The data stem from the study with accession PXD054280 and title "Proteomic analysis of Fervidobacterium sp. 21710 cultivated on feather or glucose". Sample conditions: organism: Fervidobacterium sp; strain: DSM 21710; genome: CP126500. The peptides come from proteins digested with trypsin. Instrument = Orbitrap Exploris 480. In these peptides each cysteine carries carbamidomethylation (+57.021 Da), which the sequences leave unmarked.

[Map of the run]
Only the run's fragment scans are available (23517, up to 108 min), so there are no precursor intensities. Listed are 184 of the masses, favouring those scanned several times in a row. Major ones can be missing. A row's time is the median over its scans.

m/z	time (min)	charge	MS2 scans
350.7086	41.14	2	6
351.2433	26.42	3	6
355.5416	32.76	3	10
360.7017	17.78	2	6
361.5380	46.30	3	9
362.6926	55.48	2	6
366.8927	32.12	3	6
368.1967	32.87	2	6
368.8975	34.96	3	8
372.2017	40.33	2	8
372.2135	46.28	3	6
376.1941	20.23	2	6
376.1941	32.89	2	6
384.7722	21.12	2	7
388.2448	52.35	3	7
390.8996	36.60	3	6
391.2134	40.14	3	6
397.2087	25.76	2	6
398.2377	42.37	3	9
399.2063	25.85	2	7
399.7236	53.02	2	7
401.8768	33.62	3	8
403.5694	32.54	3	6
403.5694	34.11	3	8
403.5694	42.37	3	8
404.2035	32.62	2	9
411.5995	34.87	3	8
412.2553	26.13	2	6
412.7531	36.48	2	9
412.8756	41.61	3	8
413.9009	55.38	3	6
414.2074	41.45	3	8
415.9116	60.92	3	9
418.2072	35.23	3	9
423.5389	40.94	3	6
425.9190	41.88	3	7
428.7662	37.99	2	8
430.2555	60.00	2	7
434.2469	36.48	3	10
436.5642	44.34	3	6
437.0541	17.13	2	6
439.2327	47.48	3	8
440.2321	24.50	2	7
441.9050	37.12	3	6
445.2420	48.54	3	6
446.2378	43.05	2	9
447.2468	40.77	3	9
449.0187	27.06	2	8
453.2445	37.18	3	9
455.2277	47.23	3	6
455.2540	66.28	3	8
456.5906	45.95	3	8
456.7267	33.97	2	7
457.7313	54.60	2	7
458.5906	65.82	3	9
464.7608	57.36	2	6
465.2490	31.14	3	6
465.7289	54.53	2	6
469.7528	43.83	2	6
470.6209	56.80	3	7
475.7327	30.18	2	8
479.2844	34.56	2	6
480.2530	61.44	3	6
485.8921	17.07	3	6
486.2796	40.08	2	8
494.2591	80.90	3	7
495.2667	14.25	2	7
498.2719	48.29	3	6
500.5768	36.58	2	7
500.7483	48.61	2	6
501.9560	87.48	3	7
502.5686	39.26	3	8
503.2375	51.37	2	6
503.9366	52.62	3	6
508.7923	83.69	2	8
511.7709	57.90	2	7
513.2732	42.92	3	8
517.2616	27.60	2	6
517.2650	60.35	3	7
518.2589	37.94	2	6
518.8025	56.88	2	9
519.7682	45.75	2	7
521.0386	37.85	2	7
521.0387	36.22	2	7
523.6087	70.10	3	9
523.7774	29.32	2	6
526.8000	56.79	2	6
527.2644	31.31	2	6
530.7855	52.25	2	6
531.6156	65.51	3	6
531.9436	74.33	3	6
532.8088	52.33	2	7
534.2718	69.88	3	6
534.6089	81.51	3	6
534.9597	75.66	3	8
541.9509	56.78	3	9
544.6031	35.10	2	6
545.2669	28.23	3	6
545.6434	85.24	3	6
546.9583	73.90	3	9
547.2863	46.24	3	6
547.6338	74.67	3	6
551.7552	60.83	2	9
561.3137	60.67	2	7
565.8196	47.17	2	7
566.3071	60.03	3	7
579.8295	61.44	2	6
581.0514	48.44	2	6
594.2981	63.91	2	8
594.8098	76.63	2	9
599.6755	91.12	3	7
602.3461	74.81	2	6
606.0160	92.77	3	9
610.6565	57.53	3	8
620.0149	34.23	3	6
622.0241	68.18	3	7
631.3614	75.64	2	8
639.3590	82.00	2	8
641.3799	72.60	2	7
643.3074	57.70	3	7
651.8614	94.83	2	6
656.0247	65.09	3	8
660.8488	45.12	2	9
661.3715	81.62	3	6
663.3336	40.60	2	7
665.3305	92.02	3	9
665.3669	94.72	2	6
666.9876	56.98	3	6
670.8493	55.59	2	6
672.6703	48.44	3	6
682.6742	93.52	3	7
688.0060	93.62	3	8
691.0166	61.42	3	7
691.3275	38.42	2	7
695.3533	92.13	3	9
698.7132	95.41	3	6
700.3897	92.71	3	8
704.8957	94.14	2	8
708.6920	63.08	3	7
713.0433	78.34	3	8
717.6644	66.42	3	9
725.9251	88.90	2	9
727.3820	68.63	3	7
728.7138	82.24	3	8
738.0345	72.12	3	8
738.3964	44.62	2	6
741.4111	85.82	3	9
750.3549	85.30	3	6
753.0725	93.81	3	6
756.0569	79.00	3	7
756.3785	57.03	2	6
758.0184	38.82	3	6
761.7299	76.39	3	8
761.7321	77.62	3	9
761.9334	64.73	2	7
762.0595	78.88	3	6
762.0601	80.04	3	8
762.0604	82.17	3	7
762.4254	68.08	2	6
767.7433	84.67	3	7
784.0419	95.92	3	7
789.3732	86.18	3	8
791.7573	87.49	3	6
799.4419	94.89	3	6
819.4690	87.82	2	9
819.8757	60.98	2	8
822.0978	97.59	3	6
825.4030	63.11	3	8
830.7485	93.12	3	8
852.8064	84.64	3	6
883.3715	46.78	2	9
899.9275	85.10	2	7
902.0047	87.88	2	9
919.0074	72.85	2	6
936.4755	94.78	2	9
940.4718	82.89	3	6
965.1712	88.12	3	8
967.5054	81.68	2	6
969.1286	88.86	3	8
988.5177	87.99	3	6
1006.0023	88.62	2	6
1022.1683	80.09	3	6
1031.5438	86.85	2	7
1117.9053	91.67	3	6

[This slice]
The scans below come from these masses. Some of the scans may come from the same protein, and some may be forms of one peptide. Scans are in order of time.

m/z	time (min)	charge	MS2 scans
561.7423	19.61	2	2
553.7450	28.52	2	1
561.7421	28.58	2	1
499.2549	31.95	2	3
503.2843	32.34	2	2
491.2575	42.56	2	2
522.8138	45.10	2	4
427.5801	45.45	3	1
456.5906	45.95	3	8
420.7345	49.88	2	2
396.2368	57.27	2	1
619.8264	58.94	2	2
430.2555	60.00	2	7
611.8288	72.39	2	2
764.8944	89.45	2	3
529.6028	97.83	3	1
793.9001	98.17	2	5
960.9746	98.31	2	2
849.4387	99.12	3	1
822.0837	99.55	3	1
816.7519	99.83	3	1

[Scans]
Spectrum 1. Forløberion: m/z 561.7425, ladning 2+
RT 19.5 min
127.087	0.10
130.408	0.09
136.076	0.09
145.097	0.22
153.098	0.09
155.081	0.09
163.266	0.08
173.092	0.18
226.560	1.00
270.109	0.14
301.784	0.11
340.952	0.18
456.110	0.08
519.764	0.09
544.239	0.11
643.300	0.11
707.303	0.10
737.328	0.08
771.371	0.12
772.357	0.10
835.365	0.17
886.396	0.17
Best match: ATDGAYSM[Oxidation]YK
Probability: 0.90
Source protein: Thiamine ABC transporter substrate-binding protein (ENU12_00340, A0A7V4CLC8, Fervidobacterium pennivorans)
Peak identities: imm. Y = 136.076, a2 = 145.097, b2-H2O = 155.081, b2 = 173.092, b3-H2O = 270.109, y4 = 544.239, y5 = 707.303, y7-CH4SO = 771.371, y7 = 835.365, y8-CH4SO = 886.396

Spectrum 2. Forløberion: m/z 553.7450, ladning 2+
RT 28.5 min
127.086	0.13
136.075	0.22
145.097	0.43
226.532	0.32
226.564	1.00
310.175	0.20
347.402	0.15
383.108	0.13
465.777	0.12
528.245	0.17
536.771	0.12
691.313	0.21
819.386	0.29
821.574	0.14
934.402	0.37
Against scan 1, the neutral mass is about 15.99 Da lighter. Moved by the same mass: scan 1's y4 to 528.245, y5 to 691.313, y7 to 819.386.
Best match: ATDGAYSMYK
Probability: 0.99
Source protein: Thiamine ABC transporter substrate-binding protein (ENU12_00340, A0A7V4CLC8, Fervidobacterium pennivorans)
Peak identities: imm. Y = 136.075, a2 = 145.097, y2 = 310.175, y4 = 528.245, y5 = 691.313, y7 = 819.386, y8 = 934.402

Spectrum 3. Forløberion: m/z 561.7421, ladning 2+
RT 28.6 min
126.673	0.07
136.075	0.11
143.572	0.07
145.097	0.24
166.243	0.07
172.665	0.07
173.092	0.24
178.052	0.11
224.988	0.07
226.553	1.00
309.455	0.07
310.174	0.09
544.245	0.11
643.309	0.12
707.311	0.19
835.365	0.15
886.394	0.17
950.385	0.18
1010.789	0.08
Same precursor as scan 1, but 9 min later. The peaks in common include scan 1's b2, y4, y5 and y7.
Best match: ATDGAYSM[Oxidation]YK
Probability: 0.99
Source protein: Thiamine ABC transporter substrate-binding protein (ENU12_00340, A0A7V4CLC8, Fervidobacterium pennivorans)
Peak identities: imm. Y = 136.075, a2 = 145.097, b2 = 173.092, y2 = 310.174, y4 = 544.245, y5-CH4SO = 643.309, y5 = 707.311, y7 = 835.365, y8-CH4SO = 886.394, y8 = 950.385

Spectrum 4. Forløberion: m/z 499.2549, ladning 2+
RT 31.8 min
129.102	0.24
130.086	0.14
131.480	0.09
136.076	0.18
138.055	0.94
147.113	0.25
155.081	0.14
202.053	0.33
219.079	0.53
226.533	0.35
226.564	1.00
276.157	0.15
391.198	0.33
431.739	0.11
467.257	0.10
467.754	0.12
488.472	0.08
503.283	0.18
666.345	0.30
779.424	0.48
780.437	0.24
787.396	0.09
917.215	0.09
Best match: AM[Oxidation]IYNIEK
Probability: 0.99
Source protein: Thiamine ABC transporter substrate-binding protein (ENU12_00340, A0A7V4CLC8, Fervidobacterium pennivorans)
Peak identities: y1-H2O = 129.102, y1-NH3 = 130.086, imm. Y = 136.076, y1 = 147.113, b2-CH4SO = 155.081, b2 = 219.079, y2 = 276.157, IYN internal = 391.198, precursor-CH4SO++ = 467.257, precursor-CH4SO++ isotope = 467.754, y4 = 503.283, y5 = 666.345, y6 = 779.424, b7-CH4SO = 787.396

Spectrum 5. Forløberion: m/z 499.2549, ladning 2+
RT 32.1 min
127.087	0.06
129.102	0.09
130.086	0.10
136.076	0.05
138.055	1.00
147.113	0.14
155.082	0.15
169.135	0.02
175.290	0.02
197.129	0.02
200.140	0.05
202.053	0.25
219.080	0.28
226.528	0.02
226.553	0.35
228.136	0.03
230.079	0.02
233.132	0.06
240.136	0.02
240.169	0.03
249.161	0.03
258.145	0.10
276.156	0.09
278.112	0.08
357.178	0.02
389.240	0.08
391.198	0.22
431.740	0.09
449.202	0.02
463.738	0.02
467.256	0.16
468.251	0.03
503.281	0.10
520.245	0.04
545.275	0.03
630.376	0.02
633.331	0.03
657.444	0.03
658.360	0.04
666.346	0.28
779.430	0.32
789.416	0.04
Same precursor as scan 4 and at about the same time. Recurring here: that scan's b2, y1, y2, y4, y5 and y6.
Best match: AM[Oxidation]IYNIEK
Probability: 0.99
Source protein: Thiamine ABC transporter substrate-binding protein (ENU12_00340, A0A7V4CLC8, Fervidobacterium pennivorans)
Peak identities: y1-H2O = 129.102, y1-NH3 = 130.086, imm. Y = 136.076, y1 = 147.113, b2-CH4SO = 155.082, b2 = 219.080, y2-H2O = 258.145, y2 = 276.156, NIE internal = 357.178, y3 = 389.240, IYN internal = 391.198, y7-CH4SO++ = 431.740, y7++ = 463.738, precursor-CH4SO++ = 467.256, y4 = 503.281, YNIE internal = 520.245, b5-CH4SO = 545.275, b6-CH4SO = 658.360, y5 = 666.346, y6 = 779.430

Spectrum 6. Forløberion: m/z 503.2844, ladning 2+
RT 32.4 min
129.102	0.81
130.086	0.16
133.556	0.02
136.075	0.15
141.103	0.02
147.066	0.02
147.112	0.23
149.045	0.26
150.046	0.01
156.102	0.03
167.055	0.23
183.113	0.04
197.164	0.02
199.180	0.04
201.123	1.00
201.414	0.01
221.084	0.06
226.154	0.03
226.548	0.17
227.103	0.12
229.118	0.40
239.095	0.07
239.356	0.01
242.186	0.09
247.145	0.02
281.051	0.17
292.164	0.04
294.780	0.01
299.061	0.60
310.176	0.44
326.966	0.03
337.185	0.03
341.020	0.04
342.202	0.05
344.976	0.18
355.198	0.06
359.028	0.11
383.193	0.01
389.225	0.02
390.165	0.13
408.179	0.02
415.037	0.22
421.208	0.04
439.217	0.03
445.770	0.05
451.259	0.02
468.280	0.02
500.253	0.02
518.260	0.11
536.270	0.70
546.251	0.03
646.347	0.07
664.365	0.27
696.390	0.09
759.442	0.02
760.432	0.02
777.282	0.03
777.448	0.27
Best match: DLLKPEYK
Probability: 0.85
Lower-ranked matches: DLIKPEYK, 0.15
I/L variants: identical fragment masses.
Source protein: Thiamine ABC transporter substrate-binding protein (ENU12_00340, A0A7V4CLC8, Fervidobacterium pennivorans)
Peak identities (top candidate): y1-H2O = 129.102, y1-NH3 = 130.086, imm. Y = 136.075, y1 = 147.112, a2 = 201.123, KP internal = 226.154, PE internal = 227.103, b2 = 229.118, LK internal = 242.186, y2-H2O = 292.164, y2 = 310.176, KPE-H2O internal = 337.185, b3 = 342.202, KPE internal = 355.198, y6++ = 389.225, PEY internal = 390.165, y3-H2O = 421.208, y3 = 439.217, y7++ = 445.770, LKPE internal = 468.280, y4-H2O = 518.260, y4 = 536.270, y5 = 664.365, b6 = 696.390, y6-H2O = 759.442, y6 = 777.448

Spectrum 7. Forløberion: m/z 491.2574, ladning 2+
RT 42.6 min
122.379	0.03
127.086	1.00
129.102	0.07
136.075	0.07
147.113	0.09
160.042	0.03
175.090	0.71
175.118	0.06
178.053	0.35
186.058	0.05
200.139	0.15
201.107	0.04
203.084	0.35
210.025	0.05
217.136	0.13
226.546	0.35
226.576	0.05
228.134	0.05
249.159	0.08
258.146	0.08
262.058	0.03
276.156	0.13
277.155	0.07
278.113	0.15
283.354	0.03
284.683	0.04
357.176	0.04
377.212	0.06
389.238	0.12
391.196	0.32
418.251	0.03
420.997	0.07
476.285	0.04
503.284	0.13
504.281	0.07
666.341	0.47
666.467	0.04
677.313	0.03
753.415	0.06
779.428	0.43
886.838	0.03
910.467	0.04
Compared with scan 4, this peptide measures about 16.00 Da lighter. Shared peaks include scan 4's y1, y2, y4, y5 and y6. Moved by the same mass: that scan's b2 to 203.084.
Best match: AMIYNIEK
Probability: 0.99
Source protein: Thiamine ABC transporter substrate-binding protein (ENU12_00340, A0A7V4CLC8, Fervidobacterium pennivorans)
Peak identities: y1-H2O = 129.102, imm. Y = 136.075, y1 = 147.113, a2 = 175.090, NI-CO internal = 200.139, b2 = 203.084, NI internal = 228.134, IY-CO internal = 249.159, y2-H2O = 258.146, y2 = 276.156, IY internal = 277.155, YN internal = 278.113, NIE internal = 357.176, y3 = 389.238, IYN internal = 391.196, y4 = 503.284, IYNI internal = 504.281, y5 = 666.341, y6 = 779.428, y7 = 910.467

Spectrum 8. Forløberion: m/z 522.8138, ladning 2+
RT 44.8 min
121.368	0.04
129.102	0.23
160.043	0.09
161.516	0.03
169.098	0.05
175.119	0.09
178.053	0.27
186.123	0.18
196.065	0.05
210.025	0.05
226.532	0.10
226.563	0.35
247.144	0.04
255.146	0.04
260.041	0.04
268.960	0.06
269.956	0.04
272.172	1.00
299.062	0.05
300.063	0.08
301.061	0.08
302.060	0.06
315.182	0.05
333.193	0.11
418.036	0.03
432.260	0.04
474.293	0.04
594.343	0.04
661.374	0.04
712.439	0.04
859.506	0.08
Best match: GKFVLIDPR
Probability: 0.99
Source protein: Thiamine ABC transporter substrate-binding protein (ENU12_00340, A0A7V4CLC8, Fervidobacterium pennivorans)
Peak identities: b2-NH3 = 169.098, y1 = 175.119, b2 = 186.123, FV internal = 247.144, y2-NH3 = 255.146, y2 = 272.172, b3-H2O = 315.182, b3 = 333.193, b4 = 432.260, y6 = 712.439, y7 = 859.506

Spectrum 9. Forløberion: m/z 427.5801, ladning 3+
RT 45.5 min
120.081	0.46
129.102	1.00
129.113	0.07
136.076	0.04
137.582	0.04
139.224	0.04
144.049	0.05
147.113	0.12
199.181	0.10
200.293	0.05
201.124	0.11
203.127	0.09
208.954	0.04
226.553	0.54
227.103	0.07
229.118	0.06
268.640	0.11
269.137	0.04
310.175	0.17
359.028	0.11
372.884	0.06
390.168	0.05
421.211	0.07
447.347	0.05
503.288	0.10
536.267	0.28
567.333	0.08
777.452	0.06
Compared with scan 6, the neutral mass is about 275.16 Da heavier. Shared peaks include that scan's y1, y2, y4 and y6.
Best match: FKDLLKPEYK
Probability: 0.99
Source protein: Thiamine ABC transporter substrate-binding protein (ENU12_00340, A0A7V4CLC8, Fervidobacterium pennivorans)
Peak identities: imm. F = 120.081, y1-H2O = 129.102, imm. Y = 136.076, y1 = 147.113, y4++ = 268.640, y2 = 310.175, PEY internal = 390.168, y3-H2O = 421.211, y8++ = 503.288, y4 = 536.267, y9++ = 567.333, y6 = 777.452

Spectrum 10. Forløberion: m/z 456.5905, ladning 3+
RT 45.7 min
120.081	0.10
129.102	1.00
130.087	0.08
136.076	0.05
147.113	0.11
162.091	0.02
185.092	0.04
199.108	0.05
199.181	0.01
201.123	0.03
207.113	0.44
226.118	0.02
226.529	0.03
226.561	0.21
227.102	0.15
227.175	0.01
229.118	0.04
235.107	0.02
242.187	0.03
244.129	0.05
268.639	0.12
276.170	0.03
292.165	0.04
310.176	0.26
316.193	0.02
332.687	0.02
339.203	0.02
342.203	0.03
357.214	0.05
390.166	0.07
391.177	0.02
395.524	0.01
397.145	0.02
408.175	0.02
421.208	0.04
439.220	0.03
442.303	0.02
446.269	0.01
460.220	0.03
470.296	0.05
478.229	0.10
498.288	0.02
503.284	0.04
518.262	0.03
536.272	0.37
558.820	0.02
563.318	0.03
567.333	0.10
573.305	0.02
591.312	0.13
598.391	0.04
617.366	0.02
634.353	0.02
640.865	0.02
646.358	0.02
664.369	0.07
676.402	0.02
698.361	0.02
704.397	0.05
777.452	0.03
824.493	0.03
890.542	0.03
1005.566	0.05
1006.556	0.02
Compared with scan 9, this peptide measures about 87.03 Da heavier. Shared peaks include scan 9's y1, y2, y4, y4++, y6, y8++ and y9++.
Best match: SFKDLLKPEYK
Probability: 0.99
Source protein: Thiamine ABC transporter substrate-binding protein (ENU12_00340, A0A7V4CLC8, Fervidobacterium pennivorans)
Peak identities: imm. F = 120.081, y1-H2O = 129.102, y1-NH3 = 130.087, imm. Y = 136.076, y1 = 147.113, PE-CO internal = 199.108, LL-CO internal = 199.181, DL-CO internal = 201.123, a2 = 207.113, PE internal = 227.102, LL internal = 227.175, DL internal = 229.118, b2 = 235.107, LK internal = 242.187, KD internal = 244.129, y4++ = 268.639, FK internal = 276.170, y2-H2O = 292.165, y2 = 310.176, y5++ = 332.687, DLL internal = 342.203, KDL internal = 357.214, PEY internal = 390.166, y3-H2O = 421.208, y3 = 439.220, b4-H2O = 460.220, KDLL internal = 470.296, b4 = 478.229, y8++ = 503.284, y4-H2O = 518.262, y4 = 536.272, y9-NH3++ = 558.820, a5 = 563.318, y9++ = 567.333, b5-H2O = 573.305, b5 = 591.312, y10++ = 640.865, y5-H2O = 646.358, y5 = 664.369, a6 = 676.402, b6 = 704.397, y6 = 777.452, y7 = 890.542, y8 = 1005.566

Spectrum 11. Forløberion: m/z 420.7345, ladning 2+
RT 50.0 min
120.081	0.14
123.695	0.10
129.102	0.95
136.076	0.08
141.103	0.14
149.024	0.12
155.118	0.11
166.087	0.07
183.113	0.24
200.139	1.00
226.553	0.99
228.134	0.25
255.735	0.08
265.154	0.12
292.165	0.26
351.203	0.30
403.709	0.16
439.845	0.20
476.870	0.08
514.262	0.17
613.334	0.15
Best match: NLVYKGF
Probability: 0.95
Source protein: Thiamine ABC transporter substrate-binding protein (ENU12_00340, A0A7V4CLC8, Fervidobacterium pennivorans)
Peak identities: imm. F = 120.081, imm. Y = 136.076, y1 = 166.087, a2 = 200.139, b2 = 228.134, y3 = 351.203, y4 = 514.262, y5 = 613.334

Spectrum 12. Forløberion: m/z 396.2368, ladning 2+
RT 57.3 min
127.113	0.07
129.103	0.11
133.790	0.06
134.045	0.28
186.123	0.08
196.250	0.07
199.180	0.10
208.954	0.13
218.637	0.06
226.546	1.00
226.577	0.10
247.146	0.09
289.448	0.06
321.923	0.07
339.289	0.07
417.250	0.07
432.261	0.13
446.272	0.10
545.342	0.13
Best match: GKFVLID
Probability: 0.95
Source protein: Thiamine ABC transporter substrate-binding protein (ENU12_00340, A0A7V4CLC8, Fervidobacterium pennivorans)
Peak identities: y1 = 134.045, b2 = 186.123, b4 = 432.261, b5 = 545.342

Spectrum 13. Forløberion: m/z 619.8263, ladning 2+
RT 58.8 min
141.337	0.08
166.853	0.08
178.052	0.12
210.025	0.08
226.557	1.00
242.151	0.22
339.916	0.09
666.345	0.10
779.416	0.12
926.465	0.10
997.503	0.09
Best match: GALAM[Oxidation]IYNIEK
Probability: 0.90
Source protein: Thiamine ABC transporter substrate-binding protein (ENU12_00340, A0A7V4CLC8, Fervidobacterium pennivorans)
Peak identities: b3 = 242.151, y5 = 666.345, y7 = 926.465, y8 = 997.503

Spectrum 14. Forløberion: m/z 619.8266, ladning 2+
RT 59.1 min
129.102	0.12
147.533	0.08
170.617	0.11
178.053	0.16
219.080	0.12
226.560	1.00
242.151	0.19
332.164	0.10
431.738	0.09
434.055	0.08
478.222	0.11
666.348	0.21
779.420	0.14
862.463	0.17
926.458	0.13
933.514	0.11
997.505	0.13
The same precursor as scan 13 and at about the same time. Recurring here: scan 13's b3, y5 and y8.
Best match: GALAM[Oxidation]IYNIEK
Probability: 0.90
Source protein: Thiamine ABC transporter substrate-binding protein (ENU12_00340, A0A7V4CLC8, Fervidobacterium pennivorans)
Peak identities: y1-H2O = 129.102, b3 = 242.151, LAM[Oxidation] internal = 332.164, y5 = 666.348, y7-CH4SO = 862.463, y8 = 997.505

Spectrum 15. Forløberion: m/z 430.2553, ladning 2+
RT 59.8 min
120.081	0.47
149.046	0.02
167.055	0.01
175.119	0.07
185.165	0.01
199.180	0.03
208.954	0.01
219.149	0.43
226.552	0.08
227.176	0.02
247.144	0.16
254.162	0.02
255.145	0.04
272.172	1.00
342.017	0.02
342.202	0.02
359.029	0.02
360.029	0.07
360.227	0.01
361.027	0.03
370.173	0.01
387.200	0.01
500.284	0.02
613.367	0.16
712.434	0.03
Compared with scan 8, this peptide measures about 185.12 Da lighter. Recurring here: that scan's y1, y2 and y6. Shifted by that mass: that scan's b4 to 247.144 (b2 here).
Best match: FVLIDPR
Probability: 0.99
Source protein: Thiamine ABC transporter substrate-binding protein (ENU12_00340, A0A7V4CLC8, Fervidobacterium pennivorans)
Peak identities: imm. F = 120.081, y1 = 175.119, LI-CO internal = 199.180, a2 = 219.149, LI internal = 227.176, b2 = 247.144, y2-H2O = 254.162, y2-NH3 = 255.145, y2 = 272.172, LID internal = 342.202, b3 = 360.227, y3-NH3 = 370.173, y3 = 387.200, y4 = 500.284, y5 = 613.367, y6 = 712.434

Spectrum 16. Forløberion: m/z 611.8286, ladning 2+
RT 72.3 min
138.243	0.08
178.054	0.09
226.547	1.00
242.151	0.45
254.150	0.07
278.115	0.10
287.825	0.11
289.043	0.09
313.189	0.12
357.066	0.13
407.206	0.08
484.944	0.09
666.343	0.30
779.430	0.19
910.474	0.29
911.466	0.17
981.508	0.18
Against scan 13, this peptide measures about 16.00 Da lighter. Recurring here: scan 13's b3 and y5. Moved by the same mass: that scan's y7 to 910.474, y8 to 981.508.
Best match: GALAMIYNIEK
Probability: 0.90
Source protein: Thiamine ABC transporter substrate-binding protein (ENU12_00340, A0A7V4CLC8, Fervidobacterium pennivorans)
Peak identities: b3 = 242.151, YN internal = 278.115, b4 = 313.189, y5 = 666.343, y6 = 779.430, y7 = 910.474, y8 = 981.508

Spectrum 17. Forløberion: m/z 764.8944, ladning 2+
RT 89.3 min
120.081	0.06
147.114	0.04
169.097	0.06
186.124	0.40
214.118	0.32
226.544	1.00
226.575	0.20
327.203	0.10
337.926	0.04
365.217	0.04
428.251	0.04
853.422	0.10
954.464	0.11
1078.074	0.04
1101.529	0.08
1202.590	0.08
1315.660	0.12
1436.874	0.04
Best match: NVLTFTSGWSAAFK
Probability: 0.99
Source protein: Thiamine ABC transporter substrate-binding protein (ENU12_00340, A0A7V4CLC8, Fervidobacterium pennivorans)
Peak identities: imm. F = 120.081, y1 = 147.114, a2 = 186.124, b2 = 214.118, b3 = 327.203, y3 = 365.217, b4 = 428.251, y8 = 853.422, y9 = 954.464, y10 = 1101.529, y11 = 1202.590, y12 = 1315.660

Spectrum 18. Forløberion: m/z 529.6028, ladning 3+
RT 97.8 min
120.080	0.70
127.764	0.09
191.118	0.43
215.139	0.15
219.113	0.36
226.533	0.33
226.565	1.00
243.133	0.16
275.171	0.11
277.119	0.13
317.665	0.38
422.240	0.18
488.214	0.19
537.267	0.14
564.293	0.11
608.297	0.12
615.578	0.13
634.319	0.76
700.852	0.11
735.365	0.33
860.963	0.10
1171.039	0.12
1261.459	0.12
Best match: AFIEFMLTPDFQK
Probability: 0.99
Source protein: Thiamine ABC transporter substrate-binding protein (ENU12_00340, A0A7V4CLC8, Fervidobacterium pennivorans)
Peak identities: imm. F = 120.080, a2 = 191.118, LT internal = 215.139, b2 = 219.113, IE internal = 243.133, y2 = 275.171, EF internal = 277.119, y5++ = 317.665, y3 = 422.240, PDFQ internal = 488.214, y4 = 537.267, y5 = 634.319, y6 = 735.365

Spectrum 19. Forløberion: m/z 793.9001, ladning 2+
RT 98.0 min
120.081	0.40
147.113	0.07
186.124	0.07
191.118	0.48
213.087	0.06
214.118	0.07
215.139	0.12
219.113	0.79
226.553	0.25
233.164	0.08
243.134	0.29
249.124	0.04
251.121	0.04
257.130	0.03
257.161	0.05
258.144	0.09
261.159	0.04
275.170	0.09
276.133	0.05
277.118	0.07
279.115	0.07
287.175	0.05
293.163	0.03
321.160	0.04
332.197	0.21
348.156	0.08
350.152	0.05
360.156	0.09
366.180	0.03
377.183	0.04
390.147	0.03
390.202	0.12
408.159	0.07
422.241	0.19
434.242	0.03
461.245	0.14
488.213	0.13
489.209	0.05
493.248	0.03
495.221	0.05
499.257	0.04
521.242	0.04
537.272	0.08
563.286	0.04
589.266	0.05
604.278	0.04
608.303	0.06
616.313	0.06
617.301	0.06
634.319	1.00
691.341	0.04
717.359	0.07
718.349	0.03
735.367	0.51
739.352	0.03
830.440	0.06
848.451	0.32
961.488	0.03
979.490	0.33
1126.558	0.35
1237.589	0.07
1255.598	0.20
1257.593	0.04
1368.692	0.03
The same neutral mass as scan 18, in a different charge state and at about the same time. Shared peaks include scan 18's b2, y2, y3, y4, y5 and y6.
Best match: AFIEFMLTPDFQK
Probability: 0.99
Source protein: Thiamine ABC transporter substrate-binding protein (ENU12_00340, A0A7V4CLC8, Fervidobacterium pennivorans)
Peak identities: imm. F = 120.081, y1 = 147.113, a2 = 191.118, PD internal = 213.087, LT internal = 215.139, b2 = 219.113, FI-CO internal = 233.164, IE internal = 243.134, EF-CO internal = 249.124, FM-CO internal = 251.121, y2-H2O = 257.161, y2-NH3 = 258.144, FI internal = 261.159, y2 = 275.170, FQ internal = 276.133, EF internal = 277.118, FM internal = 279.115, b3 = 332.197, PDF internal = 360.156, EFM-H2O internal = 390.147, FIE internal = 390.202, EFM internal = 408.159, y3 = 422.241, b4 = 461.245, PDFQ internal = 488.213, FMLT internal = 493.248, IEFM internal = 521.242, y4 = 537.272, b5 = 608.303, y5-H2O = 616.313, y5-NH3 = 617.301, y5 = 634.319, y6-H2O = 717.359, y6-NH3 = 718.349, y6 = 735.367, b6 = 739.352, y7-H2O = 830.440, y7 = 848.451, y8-H2O = 961.488, y8 = 979.490, y9 = 1126.558, y10-H2O = 1237.589, y10 = 1255.598, y11 = 1368.692

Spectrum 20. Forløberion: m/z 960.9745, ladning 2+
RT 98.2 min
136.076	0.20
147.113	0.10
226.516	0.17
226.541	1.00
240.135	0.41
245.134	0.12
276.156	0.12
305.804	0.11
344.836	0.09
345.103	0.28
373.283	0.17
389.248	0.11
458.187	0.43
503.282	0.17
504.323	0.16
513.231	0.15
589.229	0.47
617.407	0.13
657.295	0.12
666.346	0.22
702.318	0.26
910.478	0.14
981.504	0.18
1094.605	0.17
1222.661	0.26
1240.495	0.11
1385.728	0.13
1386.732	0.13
Relative to scan 16, this peptide measures about 698.29 Da heavier. Shared peaks include scan 16's y5, y7 and y8.
Best match: GTVYDYGALAMIYNIEK
Probability: 0.99
Source protein: Thiamine ABC transporter substrate-binding protein (ENU12_00340, A0A7V4CLC8, Fervidobacterium pennivorans)
Peak identities: imm. Y = 136.076, y1 = 147.113, b3-H2O = 240.135, y2 = 276.156, y4 = 503.282, y5 = 666.346, y7 = 910.478, y8 = 981.504, y9 = 1094.605, y11 = 1222.661, y12 = 1385.728, y12 isotope = 1386.732

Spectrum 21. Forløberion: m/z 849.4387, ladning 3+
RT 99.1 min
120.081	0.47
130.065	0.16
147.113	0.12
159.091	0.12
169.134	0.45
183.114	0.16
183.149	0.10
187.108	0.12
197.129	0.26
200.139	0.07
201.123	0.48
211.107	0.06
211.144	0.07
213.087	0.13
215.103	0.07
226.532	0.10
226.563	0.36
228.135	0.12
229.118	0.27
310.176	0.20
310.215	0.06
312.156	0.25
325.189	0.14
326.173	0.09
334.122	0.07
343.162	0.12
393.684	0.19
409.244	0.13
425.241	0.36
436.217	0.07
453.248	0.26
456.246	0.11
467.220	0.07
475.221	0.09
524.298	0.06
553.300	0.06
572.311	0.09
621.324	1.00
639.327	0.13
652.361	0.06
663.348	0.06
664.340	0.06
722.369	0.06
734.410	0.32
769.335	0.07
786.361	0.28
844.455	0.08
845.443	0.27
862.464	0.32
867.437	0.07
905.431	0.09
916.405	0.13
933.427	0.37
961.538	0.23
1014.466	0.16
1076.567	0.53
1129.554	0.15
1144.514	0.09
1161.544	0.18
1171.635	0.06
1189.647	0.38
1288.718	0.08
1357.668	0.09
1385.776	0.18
Best match: EVPLNQWM[Oxidation]FPVIDVQLPDVYK
Probability: 0.99
Source protein: Thiamine ABC transporter substrate-binding protein (ENU12_00340, A0A7V4CLC8, Fervidobacterium pennivorans)
Peak identities: imm. F = 120.081, y1 = 147.113, imm. W = 159.091, VP-CO internal = 169.134, PL-CO internal = 183.149, DV-CO internal = 187.108, VP internal = 197.129, LN-CO internal = 200.139, a2 = 201.123, b2-H2O = 211.107, PL internal = 211.144, PD internal = 213.087, DV internal = 215.103, LN internal = 228.135, b2 = 229.118, y2 = 310.176, VPL internal = 310.215, PDV internal = 312.156, PLN internal = 325.189, b3 = 326.173, WM[Oxidation] internal = 334.122, DVQ internal = 343.162, y3 = 409.244, PVID internal = 425.241, PLNQ internal = 453.248, IDVQ internal = 456.246, PDVY internal = 475.221, b5 = 553.300, y5 = 621.324, PLNQW internal = 639.327, b6-H2O = 663.348, b6-NH3 = 664.340, y6 = 734.410, PLNQWM[Oxidation] internal = 786.361, y7-H2O = 844.455, y7-NH3 = 845.443, y7 = 862.464, b7 = 867.437, y8 = 961.538, b8 = 1014.466, y9 = 1076.567, b9-NH3 = 1144.514, b9 = 1161.544, y10-H2O = 1171.635, y10 = 1189.647, y11 = 1288.718, b11 = 1357.668, y12 = 1385.776

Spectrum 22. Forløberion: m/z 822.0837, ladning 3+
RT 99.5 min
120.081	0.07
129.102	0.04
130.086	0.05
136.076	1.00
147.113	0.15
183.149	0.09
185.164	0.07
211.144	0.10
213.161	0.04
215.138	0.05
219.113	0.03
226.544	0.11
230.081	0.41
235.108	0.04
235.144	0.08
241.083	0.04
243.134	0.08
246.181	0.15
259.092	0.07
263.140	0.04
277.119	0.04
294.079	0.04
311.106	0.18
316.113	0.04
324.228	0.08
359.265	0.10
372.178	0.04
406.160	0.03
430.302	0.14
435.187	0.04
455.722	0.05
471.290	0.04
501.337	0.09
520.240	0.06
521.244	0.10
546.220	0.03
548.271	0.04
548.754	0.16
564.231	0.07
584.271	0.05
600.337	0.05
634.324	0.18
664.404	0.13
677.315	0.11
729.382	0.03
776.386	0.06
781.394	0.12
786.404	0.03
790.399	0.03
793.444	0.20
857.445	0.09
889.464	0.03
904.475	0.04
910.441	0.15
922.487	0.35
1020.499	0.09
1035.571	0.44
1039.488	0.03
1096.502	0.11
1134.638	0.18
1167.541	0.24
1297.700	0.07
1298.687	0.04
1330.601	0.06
Best match: YM[Oxidation]PIIFEEGAYVLEEYAAIVK
Probability: 0.99
Source protein: Thiamine ABC transporter substrate-binding protein (ENU12_00340, A0A7V4CLC8, Fervidobacterium pennivorans)
Peak identities: imm. F = 120.081, y1-H2O = 129.102, y1-NH3 = 130.086, imm. Y = 136.076, y1 = 147.113, PI-CO internal = 183.149, VL-CO internal = 185.164, PI internal = 211.144, VL internal = 213.161, LE-CO internal = 215.138, AY internal = 235.108, YV-CO internal = 235.144, EE-H2O internal = 241.083, LE internal = 243.134, y2 = 246.181, EE internal = 259.092, YV internal = 263.140, FE internal = 277.119, b2 = 311.106, EEG internal = 316.113, PII internal = 324.228, y3 = 359.265, LEE internal = 372.178, FEE internal = 406.160, y4 = 430.302, EYAA internal = 435.187, y5 = 501.337, b4 = 521.244, PIIFE internal = 600.337, b5 = 634.324, y6 = 664.404, PIIFEE internal = 729.382, b6 = 781.394, y7 = 793.444, y8-H2O = 904.475, b7 = 910.441, y8 = 922.487, y9 = 1035.571, b8 = 1039.488, b9 = 1096.502, y10 = 1134.638, b10 = 1167.541, y11 = 1297.700, b11 = 1330.601

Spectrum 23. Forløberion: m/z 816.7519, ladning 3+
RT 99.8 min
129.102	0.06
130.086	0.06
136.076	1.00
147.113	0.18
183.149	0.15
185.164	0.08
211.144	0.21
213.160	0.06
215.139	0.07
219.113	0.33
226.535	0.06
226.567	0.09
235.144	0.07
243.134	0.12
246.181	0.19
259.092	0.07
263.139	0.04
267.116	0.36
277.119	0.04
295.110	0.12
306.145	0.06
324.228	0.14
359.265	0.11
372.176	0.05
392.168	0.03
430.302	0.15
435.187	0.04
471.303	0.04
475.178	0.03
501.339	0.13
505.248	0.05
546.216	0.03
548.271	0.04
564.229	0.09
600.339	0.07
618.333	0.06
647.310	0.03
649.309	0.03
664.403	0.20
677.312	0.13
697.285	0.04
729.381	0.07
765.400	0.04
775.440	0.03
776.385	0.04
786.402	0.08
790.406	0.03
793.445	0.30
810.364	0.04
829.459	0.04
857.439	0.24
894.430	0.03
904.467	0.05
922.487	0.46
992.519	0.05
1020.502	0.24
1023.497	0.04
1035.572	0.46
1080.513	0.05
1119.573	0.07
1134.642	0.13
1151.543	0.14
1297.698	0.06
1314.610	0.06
Against scan 22, this peptide measures about 16.00 Da lighter. Shared peaks include scan 22's y4, y5, y6, y7, y8, y9, y10 and y11. Shifted by that mass: that scan's b2 to 295.110, b4 to 505.248, b5 to 618.333, b6 to 765.400, b9 to 1080.513.
Best match: YMPIIFEEGAYVLEEYAAIVK
Probability: 0.99
Source protein: Thiamine ABC transporter substrate-binding protein (ENU12_00340, A0A7V4CLC8, Fervidobacterium pennivorans)
Peak identities: y1-H2O = 129.102, y1-NH3 = 130.086, imm. Y = 136.076, y1 = 147.113, PI-CO internal = 183.149, VL-CO internal = 185.164, PI internal = 211.144, VL internal = 213.160, LE-CO internal = 215.139, YV-CO internal = 235.144, LE internal = 243.134, y2 = 246.181, EE internal = 259.092, YV internal = 263.139, a2 = 267.116, FE internal = 277.119, b2 = 295.110, YAA internal = 306.145, PII internal = 324.228, y3 = 359.265, LEE internal = 372.176, b3 = 392.168, y4 = 430.302, EYAA internal = 435.187, y5 = 501.339, b4 = 505.248, PIIFE internal = 600.339, b5 = 618.333, y6 = 664.403, PIIFEE internal = 729.381, b6 = 765.400, y7-H2O = 775.440, y7 = 793.445, y8 = 922.487, y9 = 1035.572, b9 = 1080.513, y10 = 1134.642, b10 = 1151.543, y11 = 1297.698, b11 = 1314.610

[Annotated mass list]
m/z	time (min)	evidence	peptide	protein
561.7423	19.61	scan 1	ATDGAYSM[Oxidation]YK	Thiamine ABC transporter substrate-binding protein (A0A7V4CLC8)
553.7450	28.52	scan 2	ATDGAYSMYK	Thiamine ABC transporter substrate-binding protein (A0A7V4CLC8)
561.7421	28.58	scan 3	ATDGAYSM[Oxidation]YK	Thiamine ABC transporter substrate-binding protein (A0A7V4CLC8)
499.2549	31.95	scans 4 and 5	AM[Oxidation]IYNIEK	Thiamine ABC transporter substrate-binding protein (A0A7V4CLC8)
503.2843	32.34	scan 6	DLLKPEYK	Thiamine ABC transporter substrate-binding protein (A0A7V4CLC8)
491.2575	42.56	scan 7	AMIYNIEK	Thiamine ABC transporter substrate-binding protein (A0A7V4CLC8)
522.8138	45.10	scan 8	GKFVLIDPR	Thiamine ABC transporter substrate-binding protein (A0A7V4CLC8)
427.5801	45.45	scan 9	FKDLLKPEYK	Thiamine ABC transporter substrate-binding protein (A0A7V4CLC8)
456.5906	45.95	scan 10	SFKDLLKPEYK	Thiamine ABC transporter substrate-binding protein (A0A7V4CLC8)
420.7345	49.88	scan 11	NLVYKGF	Thiamine ABC transporter substrate-binding protein (A0A7V4CLC8)
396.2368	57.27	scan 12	GKFVLID	Thiamine ABC transporter substrate-binding protein (A0A7V4CLC8)
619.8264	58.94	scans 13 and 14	GALAM[Oxidation]IYNIEK	Thiamine ABC transporter substrate-binding protein (A0A7V4CLC8)
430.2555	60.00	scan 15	FVLIDPR	Thiamine ABC transporter substrate-binding protein (A0A7V4CLC8)
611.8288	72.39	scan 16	GALAMIYNIEK	Thiamine ABC transporter substrate-binding protein (A0A7V4CLC8)
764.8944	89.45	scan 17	NVLTFTSGWSAAFK	Thiamine ABC transporter substrate-binding protein (A0A7V4CLC8)
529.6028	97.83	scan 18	AFIEFMLTPDFQK	Thiamine ABC transporter substrate-binding protein (A0A7V4CLC8)
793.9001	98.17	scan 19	AFIEFMLTPDFQK	Thiamine ABC transporter substrate-binding protein (A0A7V4CLC8)
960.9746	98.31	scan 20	GTVYDYGALAMIYNIEK	Thiamine ABC transporter substrate-binding protein (A0A7V4CLC8)
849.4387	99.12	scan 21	EVPLNQWM[Oxidation]FPVIDVQLPDVYK	Thiamine ABC transporter substrate-binding protein (A0A7V4CLC8)
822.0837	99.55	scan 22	YM[Oxidation]PIIFEEGAYVLEEYAAIVK	Thiamine ABC transporter substrate-binding protein (A0A7V4CLC8)
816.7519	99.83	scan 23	YMPIIFEEGAYVLEEYAAIVK	Thiamine ABC transporter substrate-binding protein (A0A7V4CLC8)

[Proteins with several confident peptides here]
- Scans 1, 2, 3, 4, 5, 6, 7, 8, 9, 10, 11, 12, 13, 14, 15, 16, 17, 18, 19, 20, 21, 22 and 23: 15 peptides of Thiamine ABC transporter substrate-binding protein (ENU12_00340, A0A7V4CLC8, Fervidobacterium pennivorans). These scans cover residues 106-112, 117-133, 140-159, 190-203, 217-226, 232-252 and 262-295 of its 327 residues.